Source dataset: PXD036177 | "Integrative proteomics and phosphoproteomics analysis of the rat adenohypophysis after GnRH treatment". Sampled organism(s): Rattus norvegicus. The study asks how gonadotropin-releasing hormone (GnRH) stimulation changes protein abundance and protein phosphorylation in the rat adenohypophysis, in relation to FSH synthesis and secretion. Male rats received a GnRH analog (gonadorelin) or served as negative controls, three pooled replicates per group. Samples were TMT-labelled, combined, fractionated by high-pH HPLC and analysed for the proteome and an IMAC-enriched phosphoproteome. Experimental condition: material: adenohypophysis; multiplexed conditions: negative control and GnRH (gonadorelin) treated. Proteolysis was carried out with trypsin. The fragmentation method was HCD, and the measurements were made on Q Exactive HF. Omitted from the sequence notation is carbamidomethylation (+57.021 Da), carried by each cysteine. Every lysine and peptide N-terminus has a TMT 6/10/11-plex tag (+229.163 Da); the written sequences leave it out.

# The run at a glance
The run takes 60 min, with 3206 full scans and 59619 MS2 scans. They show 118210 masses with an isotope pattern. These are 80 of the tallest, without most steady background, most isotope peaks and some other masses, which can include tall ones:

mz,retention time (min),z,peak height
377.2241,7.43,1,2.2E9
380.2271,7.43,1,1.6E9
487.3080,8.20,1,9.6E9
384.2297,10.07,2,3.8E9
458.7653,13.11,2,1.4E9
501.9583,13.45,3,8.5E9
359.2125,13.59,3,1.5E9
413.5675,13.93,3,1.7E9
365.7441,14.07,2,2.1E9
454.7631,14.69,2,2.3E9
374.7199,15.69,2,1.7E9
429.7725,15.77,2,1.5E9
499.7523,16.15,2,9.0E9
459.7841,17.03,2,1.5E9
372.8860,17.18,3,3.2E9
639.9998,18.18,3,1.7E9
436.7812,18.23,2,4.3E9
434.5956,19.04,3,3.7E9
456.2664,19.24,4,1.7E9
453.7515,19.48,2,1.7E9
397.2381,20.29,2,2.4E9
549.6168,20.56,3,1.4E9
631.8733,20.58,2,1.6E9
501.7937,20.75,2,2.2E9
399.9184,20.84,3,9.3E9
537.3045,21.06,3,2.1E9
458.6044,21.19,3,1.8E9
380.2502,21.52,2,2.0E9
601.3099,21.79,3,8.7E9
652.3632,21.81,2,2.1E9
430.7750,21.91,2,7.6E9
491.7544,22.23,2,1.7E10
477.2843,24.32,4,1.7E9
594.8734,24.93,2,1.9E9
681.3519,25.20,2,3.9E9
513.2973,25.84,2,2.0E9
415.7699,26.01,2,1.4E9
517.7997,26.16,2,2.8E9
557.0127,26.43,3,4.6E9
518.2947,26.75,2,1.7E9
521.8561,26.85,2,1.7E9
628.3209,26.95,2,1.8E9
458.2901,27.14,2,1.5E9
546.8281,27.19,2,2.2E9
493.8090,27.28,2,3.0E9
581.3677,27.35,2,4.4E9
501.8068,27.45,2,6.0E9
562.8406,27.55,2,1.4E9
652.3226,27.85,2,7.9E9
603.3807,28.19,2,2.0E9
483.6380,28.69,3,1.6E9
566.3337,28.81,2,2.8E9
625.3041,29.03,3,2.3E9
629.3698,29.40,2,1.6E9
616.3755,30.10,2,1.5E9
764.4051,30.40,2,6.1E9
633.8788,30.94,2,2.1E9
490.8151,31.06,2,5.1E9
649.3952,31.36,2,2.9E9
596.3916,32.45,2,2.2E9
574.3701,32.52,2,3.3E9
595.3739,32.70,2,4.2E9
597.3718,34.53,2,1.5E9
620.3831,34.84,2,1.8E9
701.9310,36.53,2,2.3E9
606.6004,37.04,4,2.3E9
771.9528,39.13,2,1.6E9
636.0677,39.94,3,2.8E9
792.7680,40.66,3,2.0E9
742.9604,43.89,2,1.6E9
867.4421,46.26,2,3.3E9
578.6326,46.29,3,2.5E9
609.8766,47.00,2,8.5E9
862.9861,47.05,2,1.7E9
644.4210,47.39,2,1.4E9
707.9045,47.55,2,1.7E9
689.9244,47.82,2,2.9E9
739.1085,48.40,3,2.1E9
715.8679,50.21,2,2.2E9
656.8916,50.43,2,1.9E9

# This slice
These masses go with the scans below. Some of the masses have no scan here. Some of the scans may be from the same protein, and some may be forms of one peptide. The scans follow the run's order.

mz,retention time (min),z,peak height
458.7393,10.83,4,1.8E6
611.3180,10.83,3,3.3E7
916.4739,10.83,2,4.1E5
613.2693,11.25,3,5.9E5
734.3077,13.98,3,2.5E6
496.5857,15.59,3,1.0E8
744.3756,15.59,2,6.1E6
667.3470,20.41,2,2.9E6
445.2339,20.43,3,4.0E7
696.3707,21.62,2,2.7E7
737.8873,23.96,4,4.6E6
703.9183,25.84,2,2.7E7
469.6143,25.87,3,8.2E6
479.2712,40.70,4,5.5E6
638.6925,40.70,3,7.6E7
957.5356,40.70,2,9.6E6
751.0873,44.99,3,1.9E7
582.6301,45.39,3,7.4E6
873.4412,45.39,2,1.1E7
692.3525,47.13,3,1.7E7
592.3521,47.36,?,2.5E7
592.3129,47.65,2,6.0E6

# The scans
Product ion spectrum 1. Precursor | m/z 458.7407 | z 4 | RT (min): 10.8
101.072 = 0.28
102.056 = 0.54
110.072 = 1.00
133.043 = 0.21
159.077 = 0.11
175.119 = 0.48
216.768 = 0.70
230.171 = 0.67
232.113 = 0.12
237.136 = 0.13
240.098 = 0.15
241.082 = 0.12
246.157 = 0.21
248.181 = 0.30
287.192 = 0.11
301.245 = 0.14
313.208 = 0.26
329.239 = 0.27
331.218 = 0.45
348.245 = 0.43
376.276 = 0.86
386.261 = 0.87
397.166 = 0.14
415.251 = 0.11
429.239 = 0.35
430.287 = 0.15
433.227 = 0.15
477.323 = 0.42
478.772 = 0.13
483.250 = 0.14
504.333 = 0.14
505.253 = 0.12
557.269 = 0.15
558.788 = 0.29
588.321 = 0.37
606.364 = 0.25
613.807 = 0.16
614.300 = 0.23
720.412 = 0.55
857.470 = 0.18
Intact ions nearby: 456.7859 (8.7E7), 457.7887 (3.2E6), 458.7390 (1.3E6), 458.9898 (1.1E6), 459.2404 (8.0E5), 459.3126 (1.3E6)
Putative peptide: TQEQCVHNETK (confidence 99%)
Assignments:
mz,ion
101.072,imm Q
102.056,imm E
110.072,imm H
133.043,imm C(cam)
230.171,whole tag
237.136,int VH
331.218,b1+
376.276,y1+
397.166,int CVH
429.239,y5++
477.323,y2+
478.772,y6++
558.788,y7++
588.321,b3+
606.364,y3+
613.807,y8-H2O++
614.300,y8-NH3++
720.412,y4+
857.470,y5+

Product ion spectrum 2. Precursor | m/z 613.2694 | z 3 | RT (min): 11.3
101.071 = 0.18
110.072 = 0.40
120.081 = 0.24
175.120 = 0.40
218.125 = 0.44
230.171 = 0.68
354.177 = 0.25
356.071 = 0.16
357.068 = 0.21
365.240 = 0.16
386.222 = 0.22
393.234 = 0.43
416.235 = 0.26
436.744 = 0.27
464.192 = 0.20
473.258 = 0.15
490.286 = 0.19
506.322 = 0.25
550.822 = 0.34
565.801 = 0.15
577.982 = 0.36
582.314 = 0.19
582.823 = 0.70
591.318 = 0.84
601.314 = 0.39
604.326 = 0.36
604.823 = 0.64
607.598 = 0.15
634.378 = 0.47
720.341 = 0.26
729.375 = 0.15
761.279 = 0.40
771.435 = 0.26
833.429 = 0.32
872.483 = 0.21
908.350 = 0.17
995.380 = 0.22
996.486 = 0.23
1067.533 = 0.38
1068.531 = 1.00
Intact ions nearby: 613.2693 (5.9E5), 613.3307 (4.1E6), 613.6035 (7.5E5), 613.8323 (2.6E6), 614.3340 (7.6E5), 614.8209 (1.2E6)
Putative peptide: ADGQQNSFCHCER (confidence 99%)
Assignments:
mz,ion
101.071,imm Q
110.072,imm H
120.081,imm F
175.120,y1+
230.171,whole tag
416.235,b2+
464.192,y3+
473.258,b3+
601.314,b4+
607.598,parent-NH3+++
729.375,b5+
761.279,y5+
908.350,y6+
995.380,y7+

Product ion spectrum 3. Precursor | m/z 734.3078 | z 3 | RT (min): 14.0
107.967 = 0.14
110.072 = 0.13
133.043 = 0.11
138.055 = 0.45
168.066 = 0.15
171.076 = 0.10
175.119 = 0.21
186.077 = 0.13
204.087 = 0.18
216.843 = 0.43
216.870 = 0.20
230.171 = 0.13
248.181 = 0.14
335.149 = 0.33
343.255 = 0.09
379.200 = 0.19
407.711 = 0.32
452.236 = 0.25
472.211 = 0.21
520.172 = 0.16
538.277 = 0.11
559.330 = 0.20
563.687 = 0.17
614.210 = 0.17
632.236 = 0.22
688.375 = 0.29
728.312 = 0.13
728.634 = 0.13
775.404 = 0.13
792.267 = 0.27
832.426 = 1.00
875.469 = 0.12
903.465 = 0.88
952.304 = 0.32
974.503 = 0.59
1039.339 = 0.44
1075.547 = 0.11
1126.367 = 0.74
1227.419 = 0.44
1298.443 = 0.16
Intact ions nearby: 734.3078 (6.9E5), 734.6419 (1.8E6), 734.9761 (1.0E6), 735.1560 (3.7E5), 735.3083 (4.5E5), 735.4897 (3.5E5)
Putative peptide: LSEESGAATSSCCCHCR (confidence 99%)
Assignments:
mz,ion
110.072,imm H
133.043,imm C(cam)
175.119,y1+
230.171,whole tag
335.149,y2+
343.255,b1+
472.211,y3+
520.172,y7++
559.330,b3+
563.687,y8++
614.210,y9++
632.236,y4+
688.375,b4+
728.312,parent-H2O+++
728.634,parent-NH3+++
775.404,b5+
792.267,y5+
832.426,b6+
875.469,a7+
903.465,b7+
952.304,y6+
974.503,b8+
1039.339,y7+
1075.547,b9+
1126.367,y8+
1227.419,y9+
1298.443,y10+

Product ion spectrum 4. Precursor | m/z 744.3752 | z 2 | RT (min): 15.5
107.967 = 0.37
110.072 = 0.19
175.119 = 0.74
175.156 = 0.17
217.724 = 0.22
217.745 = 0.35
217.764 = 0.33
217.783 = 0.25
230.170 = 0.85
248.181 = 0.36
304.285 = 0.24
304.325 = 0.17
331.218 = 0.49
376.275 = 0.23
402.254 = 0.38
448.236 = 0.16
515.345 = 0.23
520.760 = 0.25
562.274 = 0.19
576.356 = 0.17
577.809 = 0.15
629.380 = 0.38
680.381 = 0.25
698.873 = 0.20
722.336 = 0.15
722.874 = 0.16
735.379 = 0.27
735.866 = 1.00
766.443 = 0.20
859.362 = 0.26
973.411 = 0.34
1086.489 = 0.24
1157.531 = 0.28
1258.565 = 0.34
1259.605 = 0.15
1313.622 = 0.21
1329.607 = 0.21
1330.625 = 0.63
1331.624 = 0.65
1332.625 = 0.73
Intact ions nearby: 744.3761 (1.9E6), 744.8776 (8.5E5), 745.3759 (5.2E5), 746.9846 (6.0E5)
Putative peptide: TALNHCNLCR (confidence 99%)
Assignments:
mz,ion
110.072,imm H
175.119,y1+
230.170,whole tag
331.218,b1+
402.254,b2+
448.236,y3+
515.345,b3+
520.760,b7++
562.274,y4+
629.380,b4+
735.379,parent-H2O++
735.866,parent-NH3++
766.443,b5+
859.362,y6+
973.411,y7+
1086.489,y8+
1157.531,y9+
1313.622,b9+

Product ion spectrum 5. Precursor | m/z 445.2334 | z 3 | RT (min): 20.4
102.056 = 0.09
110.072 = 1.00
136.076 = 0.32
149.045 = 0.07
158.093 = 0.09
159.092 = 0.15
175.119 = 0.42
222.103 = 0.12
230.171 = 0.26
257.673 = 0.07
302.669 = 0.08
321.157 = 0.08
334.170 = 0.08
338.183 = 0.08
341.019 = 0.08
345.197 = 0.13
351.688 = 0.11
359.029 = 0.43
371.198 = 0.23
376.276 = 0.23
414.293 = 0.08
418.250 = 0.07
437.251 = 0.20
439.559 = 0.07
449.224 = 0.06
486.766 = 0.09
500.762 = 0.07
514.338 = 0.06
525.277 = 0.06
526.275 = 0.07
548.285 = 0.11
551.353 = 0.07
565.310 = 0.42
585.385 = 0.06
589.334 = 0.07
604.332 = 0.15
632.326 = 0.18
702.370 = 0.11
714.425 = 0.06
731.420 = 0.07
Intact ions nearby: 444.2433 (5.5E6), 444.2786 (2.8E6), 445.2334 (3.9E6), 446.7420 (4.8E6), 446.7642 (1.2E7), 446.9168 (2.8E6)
Putative peptide: DTWHQVYR (confidence 99%)
Assignments:
mz,ion
110.072,imm H
136.076,imm Y
158.093,y1-NH3+
159.092,imm W
175.119,y1+
230.171,whole tag
321.157,y2-NH3+
338.183,y2+
345.197,b1+
351.688,y5++
418.250,a2+
437.251,y3+
439.559,parent-NH3+++
449.224,b5++
548.285,y4-NH3+
565.310,y4+
604.332,a3+
632.326,b3+
702.370,y5+

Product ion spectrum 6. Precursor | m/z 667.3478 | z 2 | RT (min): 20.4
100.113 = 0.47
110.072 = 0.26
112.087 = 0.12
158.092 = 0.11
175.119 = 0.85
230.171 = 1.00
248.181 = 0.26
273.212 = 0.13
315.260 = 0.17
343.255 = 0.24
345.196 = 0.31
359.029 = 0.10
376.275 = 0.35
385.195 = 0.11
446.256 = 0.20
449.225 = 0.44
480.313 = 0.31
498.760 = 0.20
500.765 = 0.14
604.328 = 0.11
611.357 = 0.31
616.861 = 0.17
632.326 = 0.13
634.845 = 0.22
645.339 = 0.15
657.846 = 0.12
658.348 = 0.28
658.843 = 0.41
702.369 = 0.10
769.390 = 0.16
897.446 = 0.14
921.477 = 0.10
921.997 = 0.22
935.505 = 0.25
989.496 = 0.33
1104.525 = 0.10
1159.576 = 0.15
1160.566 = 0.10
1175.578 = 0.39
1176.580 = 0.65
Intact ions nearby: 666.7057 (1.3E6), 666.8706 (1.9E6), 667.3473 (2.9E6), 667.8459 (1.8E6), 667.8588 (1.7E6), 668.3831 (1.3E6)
Same neutral mass as scan 5, in a different charge state and at about the same time. The peaks in common include scan 5's b1+, b3+, b5++, y1+ and y5+.
Putative peptide: DTWHQVYR (confidence 99%)
Assignments:
mz,ion
110.072,imm H
112.087,imm R-NH3
158.092,y1-NH3+
175.119,y1+
230.171,whole tag
345.196,b1+
385.195,b4++
449.225,b5++
498.760,b6++
604.328,a3+
632.326,b3+
658.348,parent-H2O++
702.369,y5+
769.390,b4+
897.446,b5+
989.496,y7+
1159.576,b7+

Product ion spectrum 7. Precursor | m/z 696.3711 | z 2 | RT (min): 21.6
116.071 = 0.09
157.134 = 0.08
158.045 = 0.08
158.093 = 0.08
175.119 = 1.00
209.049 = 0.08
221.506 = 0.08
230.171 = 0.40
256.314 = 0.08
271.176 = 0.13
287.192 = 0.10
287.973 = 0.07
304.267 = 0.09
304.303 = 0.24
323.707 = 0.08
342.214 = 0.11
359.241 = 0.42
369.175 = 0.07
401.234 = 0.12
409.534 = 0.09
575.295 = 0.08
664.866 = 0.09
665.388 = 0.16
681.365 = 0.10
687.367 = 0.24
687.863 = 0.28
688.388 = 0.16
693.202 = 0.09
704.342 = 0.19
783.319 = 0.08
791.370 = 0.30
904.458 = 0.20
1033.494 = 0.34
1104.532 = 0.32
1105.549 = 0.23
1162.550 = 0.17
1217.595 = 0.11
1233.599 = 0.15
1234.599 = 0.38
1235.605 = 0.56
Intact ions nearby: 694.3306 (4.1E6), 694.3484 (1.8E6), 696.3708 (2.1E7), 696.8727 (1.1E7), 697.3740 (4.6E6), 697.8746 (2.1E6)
Putative peptide: GNSSESIEAIR (confidence 99%)
Assignments:
mz,ion
158.093,y1-NH3+
175.119,y1+
230.171,whole tag
271.176,y2-NH3+
287.192,b1+
342.214,y3-NH3+
359.241,y3+
401.234,b2+
575.295,b4+
687.367,parent-H2O++
687.863,parent-NH3++
688.388,y6+
704.342,b5+
791.370,b6+
904.458,b7+
1033.494,b8+
1104.532,b9+
1105.549,y10+

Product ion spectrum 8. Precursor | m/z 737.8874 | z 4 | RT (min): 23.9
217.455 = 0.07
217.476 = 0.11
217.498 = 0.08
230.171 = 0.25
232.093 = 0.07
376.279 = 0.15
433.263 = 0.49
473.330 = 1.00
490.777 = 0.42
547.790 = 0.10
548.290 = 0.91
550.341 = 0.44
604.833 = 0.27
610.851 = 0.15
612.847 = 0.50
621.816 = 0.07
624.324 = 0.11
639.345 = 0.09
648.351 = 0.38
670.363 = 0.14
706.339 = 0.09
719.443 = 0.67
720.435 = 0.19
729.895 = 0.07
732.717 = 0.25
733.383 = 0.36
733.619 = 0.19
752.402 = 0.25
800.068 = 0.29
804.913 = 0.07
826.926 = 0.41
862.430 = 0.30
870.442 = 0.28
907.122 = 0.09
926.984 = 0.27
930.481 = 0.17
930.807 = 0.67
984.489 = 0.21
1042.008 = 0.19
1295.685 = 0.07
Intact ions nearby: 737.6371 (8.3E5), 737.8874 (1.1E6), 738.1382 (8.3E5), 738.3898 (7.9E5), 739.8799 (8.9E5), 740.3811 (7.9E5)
Putative peptide: KYDDDISPSEDKDSDSSK as its M+1 isotope (confidence 99%)
Assignments:
mz,ion
230.171,whole tag
376.279,y1+
433.263,b3++
490.777,b4++
548.290,b5++
550.341,y3+
604.833,b6++
612.847,y7++
639.345,b7-H2O++
648.351,b7++
670.363,y8++
732.717,b13+++
733.383,parent-NH3++++
752.402,y5+
800.068,b15+++
804.913,b10++
826.926,y11++
862.430,b11++
870.442,y12++
926.984,y13++
984.489,y14++
1042.008,y15++
1295.685,b7+

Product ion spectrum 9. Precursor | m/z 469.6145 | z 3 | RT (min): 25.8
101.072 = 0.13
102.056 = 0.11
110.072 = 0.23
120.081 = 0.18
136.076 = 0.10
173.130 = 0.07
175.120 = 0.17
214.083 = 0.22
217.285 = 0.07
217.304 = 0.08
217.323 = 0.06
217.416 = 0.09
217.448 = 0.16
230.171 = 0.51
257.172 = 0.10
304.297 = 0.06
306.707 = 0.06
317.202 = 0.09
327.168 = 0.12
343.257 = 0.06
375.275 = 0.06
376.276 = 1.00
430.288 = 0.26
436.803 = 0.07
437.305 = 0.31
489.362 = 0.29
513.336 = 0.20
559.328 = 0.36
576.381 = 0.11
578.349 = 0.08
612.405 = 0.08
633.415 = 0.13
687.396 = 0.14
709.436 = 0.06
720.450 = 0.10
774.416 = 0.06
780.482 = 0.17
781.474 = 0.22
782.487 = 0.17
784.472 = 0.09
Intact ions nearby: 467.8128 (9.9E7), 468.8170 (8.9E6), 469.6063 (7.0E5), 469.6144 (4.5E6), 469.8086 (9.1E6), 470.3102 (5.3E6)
Putative peptide: SLEQSGSLK (confidence 99%)
Assignments:
mz,ion
101.072,imm Q
102.056,imm E
230.171,whole tag
317.202,b1+
376.276,y1+
430.288,b2+
489.362,y2+
559.328,b3+
576.381,y3+
633.415,y4+
687.396,b4+
720.450,y5+
774.416,b5+

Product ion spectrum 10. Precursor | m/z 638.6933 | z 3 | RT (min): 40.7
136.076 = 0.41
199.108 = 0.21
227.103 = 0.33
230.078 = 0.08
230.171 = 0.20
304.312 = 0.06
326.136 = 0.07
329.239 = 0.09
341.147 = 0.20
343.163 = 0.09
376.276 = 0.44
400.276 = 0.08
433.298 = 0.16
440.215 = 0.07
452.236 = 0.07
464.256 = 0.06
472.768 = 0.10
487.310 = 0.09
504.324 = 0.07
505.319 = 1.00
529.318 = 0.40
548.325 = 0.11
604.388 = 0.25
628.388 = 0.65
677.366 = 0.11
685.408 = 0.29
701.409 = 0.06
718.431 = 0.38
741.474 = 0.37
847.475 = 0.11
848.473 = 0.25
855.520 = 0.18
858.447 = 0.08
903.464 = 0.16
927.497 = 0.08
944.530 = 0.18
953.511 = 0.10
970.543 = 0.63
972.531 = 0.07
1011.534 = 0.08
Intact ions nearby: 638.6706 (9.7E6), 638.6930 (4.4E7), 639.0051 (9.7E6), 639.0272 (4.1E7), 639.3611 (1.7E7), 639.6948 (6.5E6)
Putative peptide: VAEVLNDPENVEK (confidence 99%)
Assignments:
mz,ion
199.108,int PE-CO
227.103,int PE
230.078,int ND
230.171,whole tag
329.239,b1+
341.147,int PEN
343.163,int LND
376.276,y1+
400.276,b2+
440.215,int LNDP
464.256,y6-NH3++
472.768,y6++
487.310,y2-H2O+
505.319,y2+
529.318,b3+
604.388,y3+
628.388,b4+
701.409,y4-NH3+
718.431,y4+
741.474,b5+
847.475,y5+
855.520,b6+
927.497,y6-NH3+
944.530,y6+
953.511,b7-NH3+
970.543,b7+

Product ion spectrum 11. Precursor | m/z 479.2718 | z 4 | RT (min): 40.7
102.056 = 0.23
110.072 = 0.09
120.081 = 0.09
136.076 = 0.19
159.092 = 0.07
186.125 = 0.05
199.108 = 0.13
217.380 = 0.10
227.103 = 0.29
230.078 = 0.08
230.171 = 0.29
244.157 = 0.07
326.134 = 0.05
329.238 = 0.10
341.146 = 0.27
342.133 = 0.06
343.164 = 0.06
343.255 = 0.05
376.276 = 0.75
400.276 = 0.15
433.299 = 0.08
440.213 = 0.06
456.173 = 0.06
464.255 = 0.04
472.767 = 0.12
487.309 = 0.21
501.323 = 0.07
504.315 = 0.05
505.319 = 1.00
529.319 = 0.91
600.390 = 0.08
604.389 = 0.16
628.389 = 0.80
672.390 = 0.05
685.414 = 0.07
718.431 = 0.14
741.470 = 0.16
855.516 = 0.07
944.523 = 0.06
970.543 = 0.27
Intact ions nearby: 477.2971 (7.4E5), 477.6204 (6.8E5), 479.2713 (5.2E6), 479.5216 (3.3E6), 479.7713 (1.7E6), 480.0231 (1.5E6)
Same neutral mass as scan 10, at another charge and at about the same time. Shared peaks include that scan's b6+, b7+, y1+, y2+, y3+, y4+, y6+ and y6++.
Putative peptide: VAEVLNDPENVEK (confidence 99%)
Assignments:
mz,ion
102.056,imm E
199.108,int PE-CO
227.103,int PE
230.078,int ND
230.171,whole tag
244.157,y2-H2O++
329.238,b1+
341.146,int PEN
342.133,int DPE
343.164,int LND
376.276,y1+
400.276,b2+
440.213,int LNDP
456.173,int NDPE
464.255,y6-NH3++
472.767,y6++
487.309,y2-H2O+
501.323,a3+
505.319,y2+
529.319,b3+
600.390,a4+
604.389,y3+
628.389,b4+
718.431,y4+
741.470,b5+
855.516,b6+
944.523,y6+
970.543,b7+

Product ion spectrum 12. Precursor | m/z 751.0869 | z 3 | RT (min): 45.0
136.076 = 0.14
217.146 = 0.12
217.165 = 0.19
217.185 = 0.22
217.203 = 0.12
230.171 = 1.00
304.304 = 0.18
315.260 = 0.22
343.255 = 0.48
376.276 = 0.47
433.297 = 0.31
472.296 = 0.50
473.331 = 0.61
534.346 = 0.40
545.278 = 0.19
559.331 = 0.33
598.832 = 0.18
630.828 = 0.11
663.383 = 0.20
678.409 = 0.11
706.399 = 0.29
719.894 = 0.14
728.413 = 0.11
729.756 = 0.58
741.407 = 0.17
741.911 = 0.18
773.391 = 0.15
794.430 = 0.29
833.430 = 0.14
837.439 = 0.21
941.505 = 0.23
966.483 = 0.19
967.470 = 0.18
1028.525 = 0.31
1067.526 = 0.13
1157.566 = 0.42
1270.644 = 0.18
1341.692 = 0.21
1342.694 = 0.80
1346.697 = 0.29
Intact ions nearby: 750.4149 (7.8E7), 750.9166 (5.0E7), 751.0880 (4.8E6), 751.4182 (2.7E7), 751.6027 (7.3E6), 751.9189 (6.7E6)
Putative peptide: DSLRPSM[Oxidation]IDELYLPK (confidence 90%)
Assignments:
mz,ion
136.076,imm Y
230.171,whole tag
376.276,y1+
473.331,y2+
630.828,b9++
729.756,parent-CH4SO+++
833.430,b12++
Probably co-isolated: LESFMETGK (2+, m/z 750.41): y2+ 433.297, b2+ 472.296, y3+ 534.346, b3+ 559.331, y4+ 663.383, b4+ 706.399, y5+ 794.430, b5+ 837.439, b6+ 966.483, y7+ 1028.525, b7+ 1067.526, y8+ 1157.566

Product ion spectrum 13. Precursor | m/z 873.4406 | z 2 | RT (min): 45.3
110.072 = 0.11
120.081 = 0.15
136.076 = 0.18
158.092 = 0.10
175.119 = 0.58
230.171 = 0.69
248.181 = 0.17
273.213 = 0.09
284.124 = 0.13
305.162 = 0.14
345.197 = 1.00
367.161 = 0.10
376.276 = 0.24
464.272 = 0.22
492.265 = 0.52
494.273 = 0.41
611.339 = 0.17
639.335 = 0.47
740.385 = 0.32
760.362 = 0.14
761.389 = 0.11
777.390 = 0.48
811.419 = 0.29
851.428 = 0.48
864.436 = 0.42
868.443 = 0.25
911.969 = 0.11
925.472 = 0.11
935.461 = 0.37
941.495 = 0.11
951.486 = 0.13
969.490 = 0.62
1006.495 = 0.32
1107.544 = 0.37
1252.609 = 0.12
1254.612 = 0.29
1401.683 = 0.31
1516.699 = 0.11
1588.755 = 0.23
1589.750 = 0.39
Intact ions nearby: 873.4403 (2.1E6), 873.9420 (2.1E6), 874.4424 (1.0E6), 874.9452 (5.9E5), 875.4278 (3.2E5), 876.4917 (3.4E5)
Putative peptide: DFFTAGTPGETAFR (confidence 99%)
Assignments:
mz,ion
120.081,imm F
158.092,y1-NH3+
175.119,y1+
230.171,whole tag
284.124,int PGE
305.162,y2-NH3+
345.197,b1+
464.272,a2+
492.265,b2+
494.273,y4+
611.339,a3+
639.335,b3+
740.385,b4+
760.362,y7-NH3+
777.390,y7+
811.419,b5+
864.436,parent-H2O++
868.443,b6+
935.461,y9+
941.495,a7+
951.486,b7-H2O+
969.490,b7+
1006.495,y10+
1107.544,y11+
1252.609,b10+
1254.612,y12+
1401.683,y13+

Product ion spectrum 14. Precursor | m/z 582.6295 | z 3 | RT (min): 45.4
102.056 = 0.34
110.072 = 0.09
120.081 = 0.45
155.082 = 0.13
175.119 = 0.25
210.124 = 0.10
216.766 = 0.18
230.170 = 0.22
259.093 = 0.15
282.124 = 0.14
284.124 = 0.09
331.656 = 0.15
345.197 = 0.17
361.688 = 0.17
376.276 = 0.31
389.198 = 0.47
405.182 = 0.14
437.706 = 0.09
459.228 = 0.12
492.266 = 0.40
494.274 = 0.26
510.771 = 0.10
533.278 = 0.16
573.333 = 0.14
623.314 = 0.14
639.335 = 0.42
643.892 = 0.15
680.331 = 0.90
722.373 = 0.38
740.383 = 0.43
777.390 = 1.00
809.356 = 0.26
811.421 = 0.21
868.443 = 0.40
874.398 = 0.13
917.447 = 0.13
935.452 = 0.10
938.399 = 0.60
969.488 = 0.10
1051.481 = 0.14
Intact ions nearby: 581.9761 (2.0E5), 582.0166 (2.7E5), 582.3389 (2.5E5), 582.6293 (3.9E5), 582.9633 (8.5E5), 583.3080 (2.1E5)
The same neutral mass as scan 13, in a different charge state and at about the same time. The peaks in common include scan 13's b4+, b5+, b6+, b7+, y1+, y4+, y7+ and y9+.
Putative peptide: DFFTAGTPGETAFR (confidence 99%)
Assignments:
mz,ion
102.056,imm E
120.081,imm F
155.082,int PG
175.119,y1+
230.170,whole tag
284.124,int PGE
345.197,b1+
389.198,y7++
459.228,y9-H2O++
492.266,b2+
494.274,y4+
623.314,y5+
639.335,b3+
680.331,y6+
722.373,b4-H2O+
740.383,b4+
777.390,y7+
811.421,b5+
868.443,b6+
917.447,y9-H2O+
935.452,y9+
969.488,b7+

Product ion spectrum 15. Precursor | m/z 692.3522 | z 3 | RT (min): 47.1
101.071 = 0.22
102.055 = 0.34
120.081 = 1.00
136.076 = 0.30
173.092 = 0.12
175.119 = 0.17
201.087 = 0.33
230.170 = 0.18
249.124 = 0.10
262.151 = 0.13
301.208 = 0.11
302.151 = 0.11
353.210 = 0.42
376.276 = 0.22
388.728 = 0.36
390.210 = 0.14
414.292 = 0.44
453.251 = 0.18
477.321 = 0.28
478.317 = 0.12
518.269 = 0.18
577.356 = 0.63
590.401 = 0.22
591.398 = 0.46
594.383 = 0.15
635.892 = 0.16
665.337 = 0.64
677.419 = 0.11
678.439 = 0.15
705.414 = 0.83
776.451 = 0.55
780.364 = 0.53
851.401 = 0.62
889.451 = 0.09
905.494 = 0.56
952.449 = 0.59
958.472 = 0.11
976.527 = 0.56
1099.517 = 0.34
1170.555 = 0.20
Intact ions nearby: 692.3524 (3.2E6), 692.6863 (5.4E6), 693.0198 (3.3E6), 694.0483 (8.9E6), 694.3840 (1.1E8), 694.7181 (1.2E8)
Putative peptide: ALYQAEAFTADFQQSR (confidence 99%)
Assignments:
mz,ion
101.071,imm Q
102.055,imm E
120.081,imm F
136.076,imm Y
173.092,int TA
175.119,y1+
201.087,int AE
230.170,whole tag
249.124,int FT
262.151,y2+
301.208,b1+
390.210,y3+
414.292,b2+
518.269,y4+
577.356,b3+
665.337,y5+
677.419,a4+
705.414,b4+
776.451,b5+
780.364,y6+
851.401,y7+
905.494,b6+
952.449,y8+
976.527,b7+
1099.517,y9+
1170.555,y10+

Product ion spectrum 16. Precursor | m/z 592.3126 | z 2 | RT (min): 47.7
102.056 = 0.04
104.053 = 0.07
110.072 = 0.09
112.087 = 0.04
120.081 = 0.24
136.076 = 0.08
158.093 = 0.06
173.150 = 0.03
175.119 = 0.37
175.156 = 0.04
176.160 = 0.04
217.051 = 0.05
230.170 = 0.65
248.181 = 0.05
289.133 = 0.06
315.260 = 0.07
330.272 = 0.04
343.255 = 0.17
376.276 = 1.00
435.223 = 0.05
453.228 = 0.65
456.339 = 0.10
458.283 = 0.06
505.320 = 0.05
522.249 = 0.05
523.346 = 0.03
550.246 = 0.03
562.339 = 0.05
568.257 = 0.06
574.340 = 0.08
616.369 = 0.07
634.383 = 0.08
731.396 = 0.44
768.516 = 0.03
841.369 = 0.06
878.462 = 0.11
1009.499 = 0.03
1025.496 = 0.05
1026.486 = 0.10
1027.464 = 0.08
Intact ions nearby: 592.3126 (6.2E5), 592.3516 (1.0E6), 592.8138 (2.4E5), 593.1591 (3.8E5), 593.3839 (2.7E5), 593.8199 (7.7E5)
Putative peptide: LLCN[Deamidated]FMR (confidence 99%)
Assignments:
mz,ion
104.053,imm M
112.087,imm R-NH3
120.081,imm F
158.093,y1-NH3+
175.119,y1+
230.170,whole tag
289.133,y2-NH3+
315.260,a1+
343.255,b1+
453.228,y3+
456.339,b2+
550.246,y4-H2O+
568.257,y4+
616.369,b3+
731.396,b4+
841.369,y6+
878.462,b5+
1009.499,b6+

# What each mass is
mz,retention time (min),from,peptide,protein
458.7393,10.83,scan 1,TQEQCVHNETK,Opa1
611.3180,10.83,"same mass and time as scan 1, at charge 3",TQEQCVHNETK,Opa1
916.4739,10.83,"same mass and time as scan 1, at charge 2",TQEQCVHNETK,Opa1
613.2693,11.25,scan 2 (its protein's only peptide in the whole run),ADGQQNSFCHCER,Srebf2 (rests on one peptide)
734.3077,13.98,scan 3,LSEESGAATSSCCCHCR,Selenop
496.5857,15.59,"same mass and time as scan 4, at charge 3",TALNHCNLCR,Opa1
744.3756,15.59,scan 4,TALNHCNLCR,Opa1
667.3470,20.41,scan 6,DTWHQVYR,Opa1
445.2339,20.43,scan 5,DTWHQVYR,Opa1
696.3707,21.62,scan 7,GNSSESIEAIR,Opa1
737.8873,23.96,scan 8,KYDDDISPSEDKDSDSSK as its M+1 isotope,Klc1
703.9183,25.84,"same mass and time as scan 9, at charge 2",SLEQSGSLK,Cryl1
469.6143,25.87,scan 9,SLEQSGSLK,Cryl1
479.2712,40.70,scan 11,VAEVLNDPENVEK,Klc1
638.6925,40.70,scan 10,VAEVLNDPENVEK,Klc1
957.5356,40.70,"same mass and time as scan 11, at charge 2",VAEVLNDPENVEK,Klc1
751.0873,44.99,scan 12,DSLRPSM[Oxidation]IDELYLPK,Serpina3n
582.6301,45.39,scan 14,DFFTAGTPGETAFR,Opa1
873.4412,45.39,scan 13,DFFTAGTPGETAFR,Opa1
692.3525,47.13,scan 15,ALYQAEAFTADFQQSR,Serpina3n
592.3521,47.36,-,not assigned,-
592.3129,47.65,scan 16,LLCN[Deamidated]FMR,Psma1

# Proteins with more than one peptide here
- Scans 1, 4, 5, 6, 7, 13 and 14: 5 peptides of Dynamin-like GTPase OPA1, mitochondrial (Opa1, Q2TA68). These scans cover residues 181-194, 506-516, 782-792, 835-842 and 848-857 of its 960 residues.
- Scans 8, 10 and 11: 2 peptides of Kinesin light chain 1 (Klc1, P37285). These scans cover residues 156-173 and 506-518 of its 560 residues.
- Scans 12 and 15: 2 peptides of Serine protease inhibitor A3N (Serpina3n, P09006). These scans cover residues 157-172 and 299-313 of its 418 residues.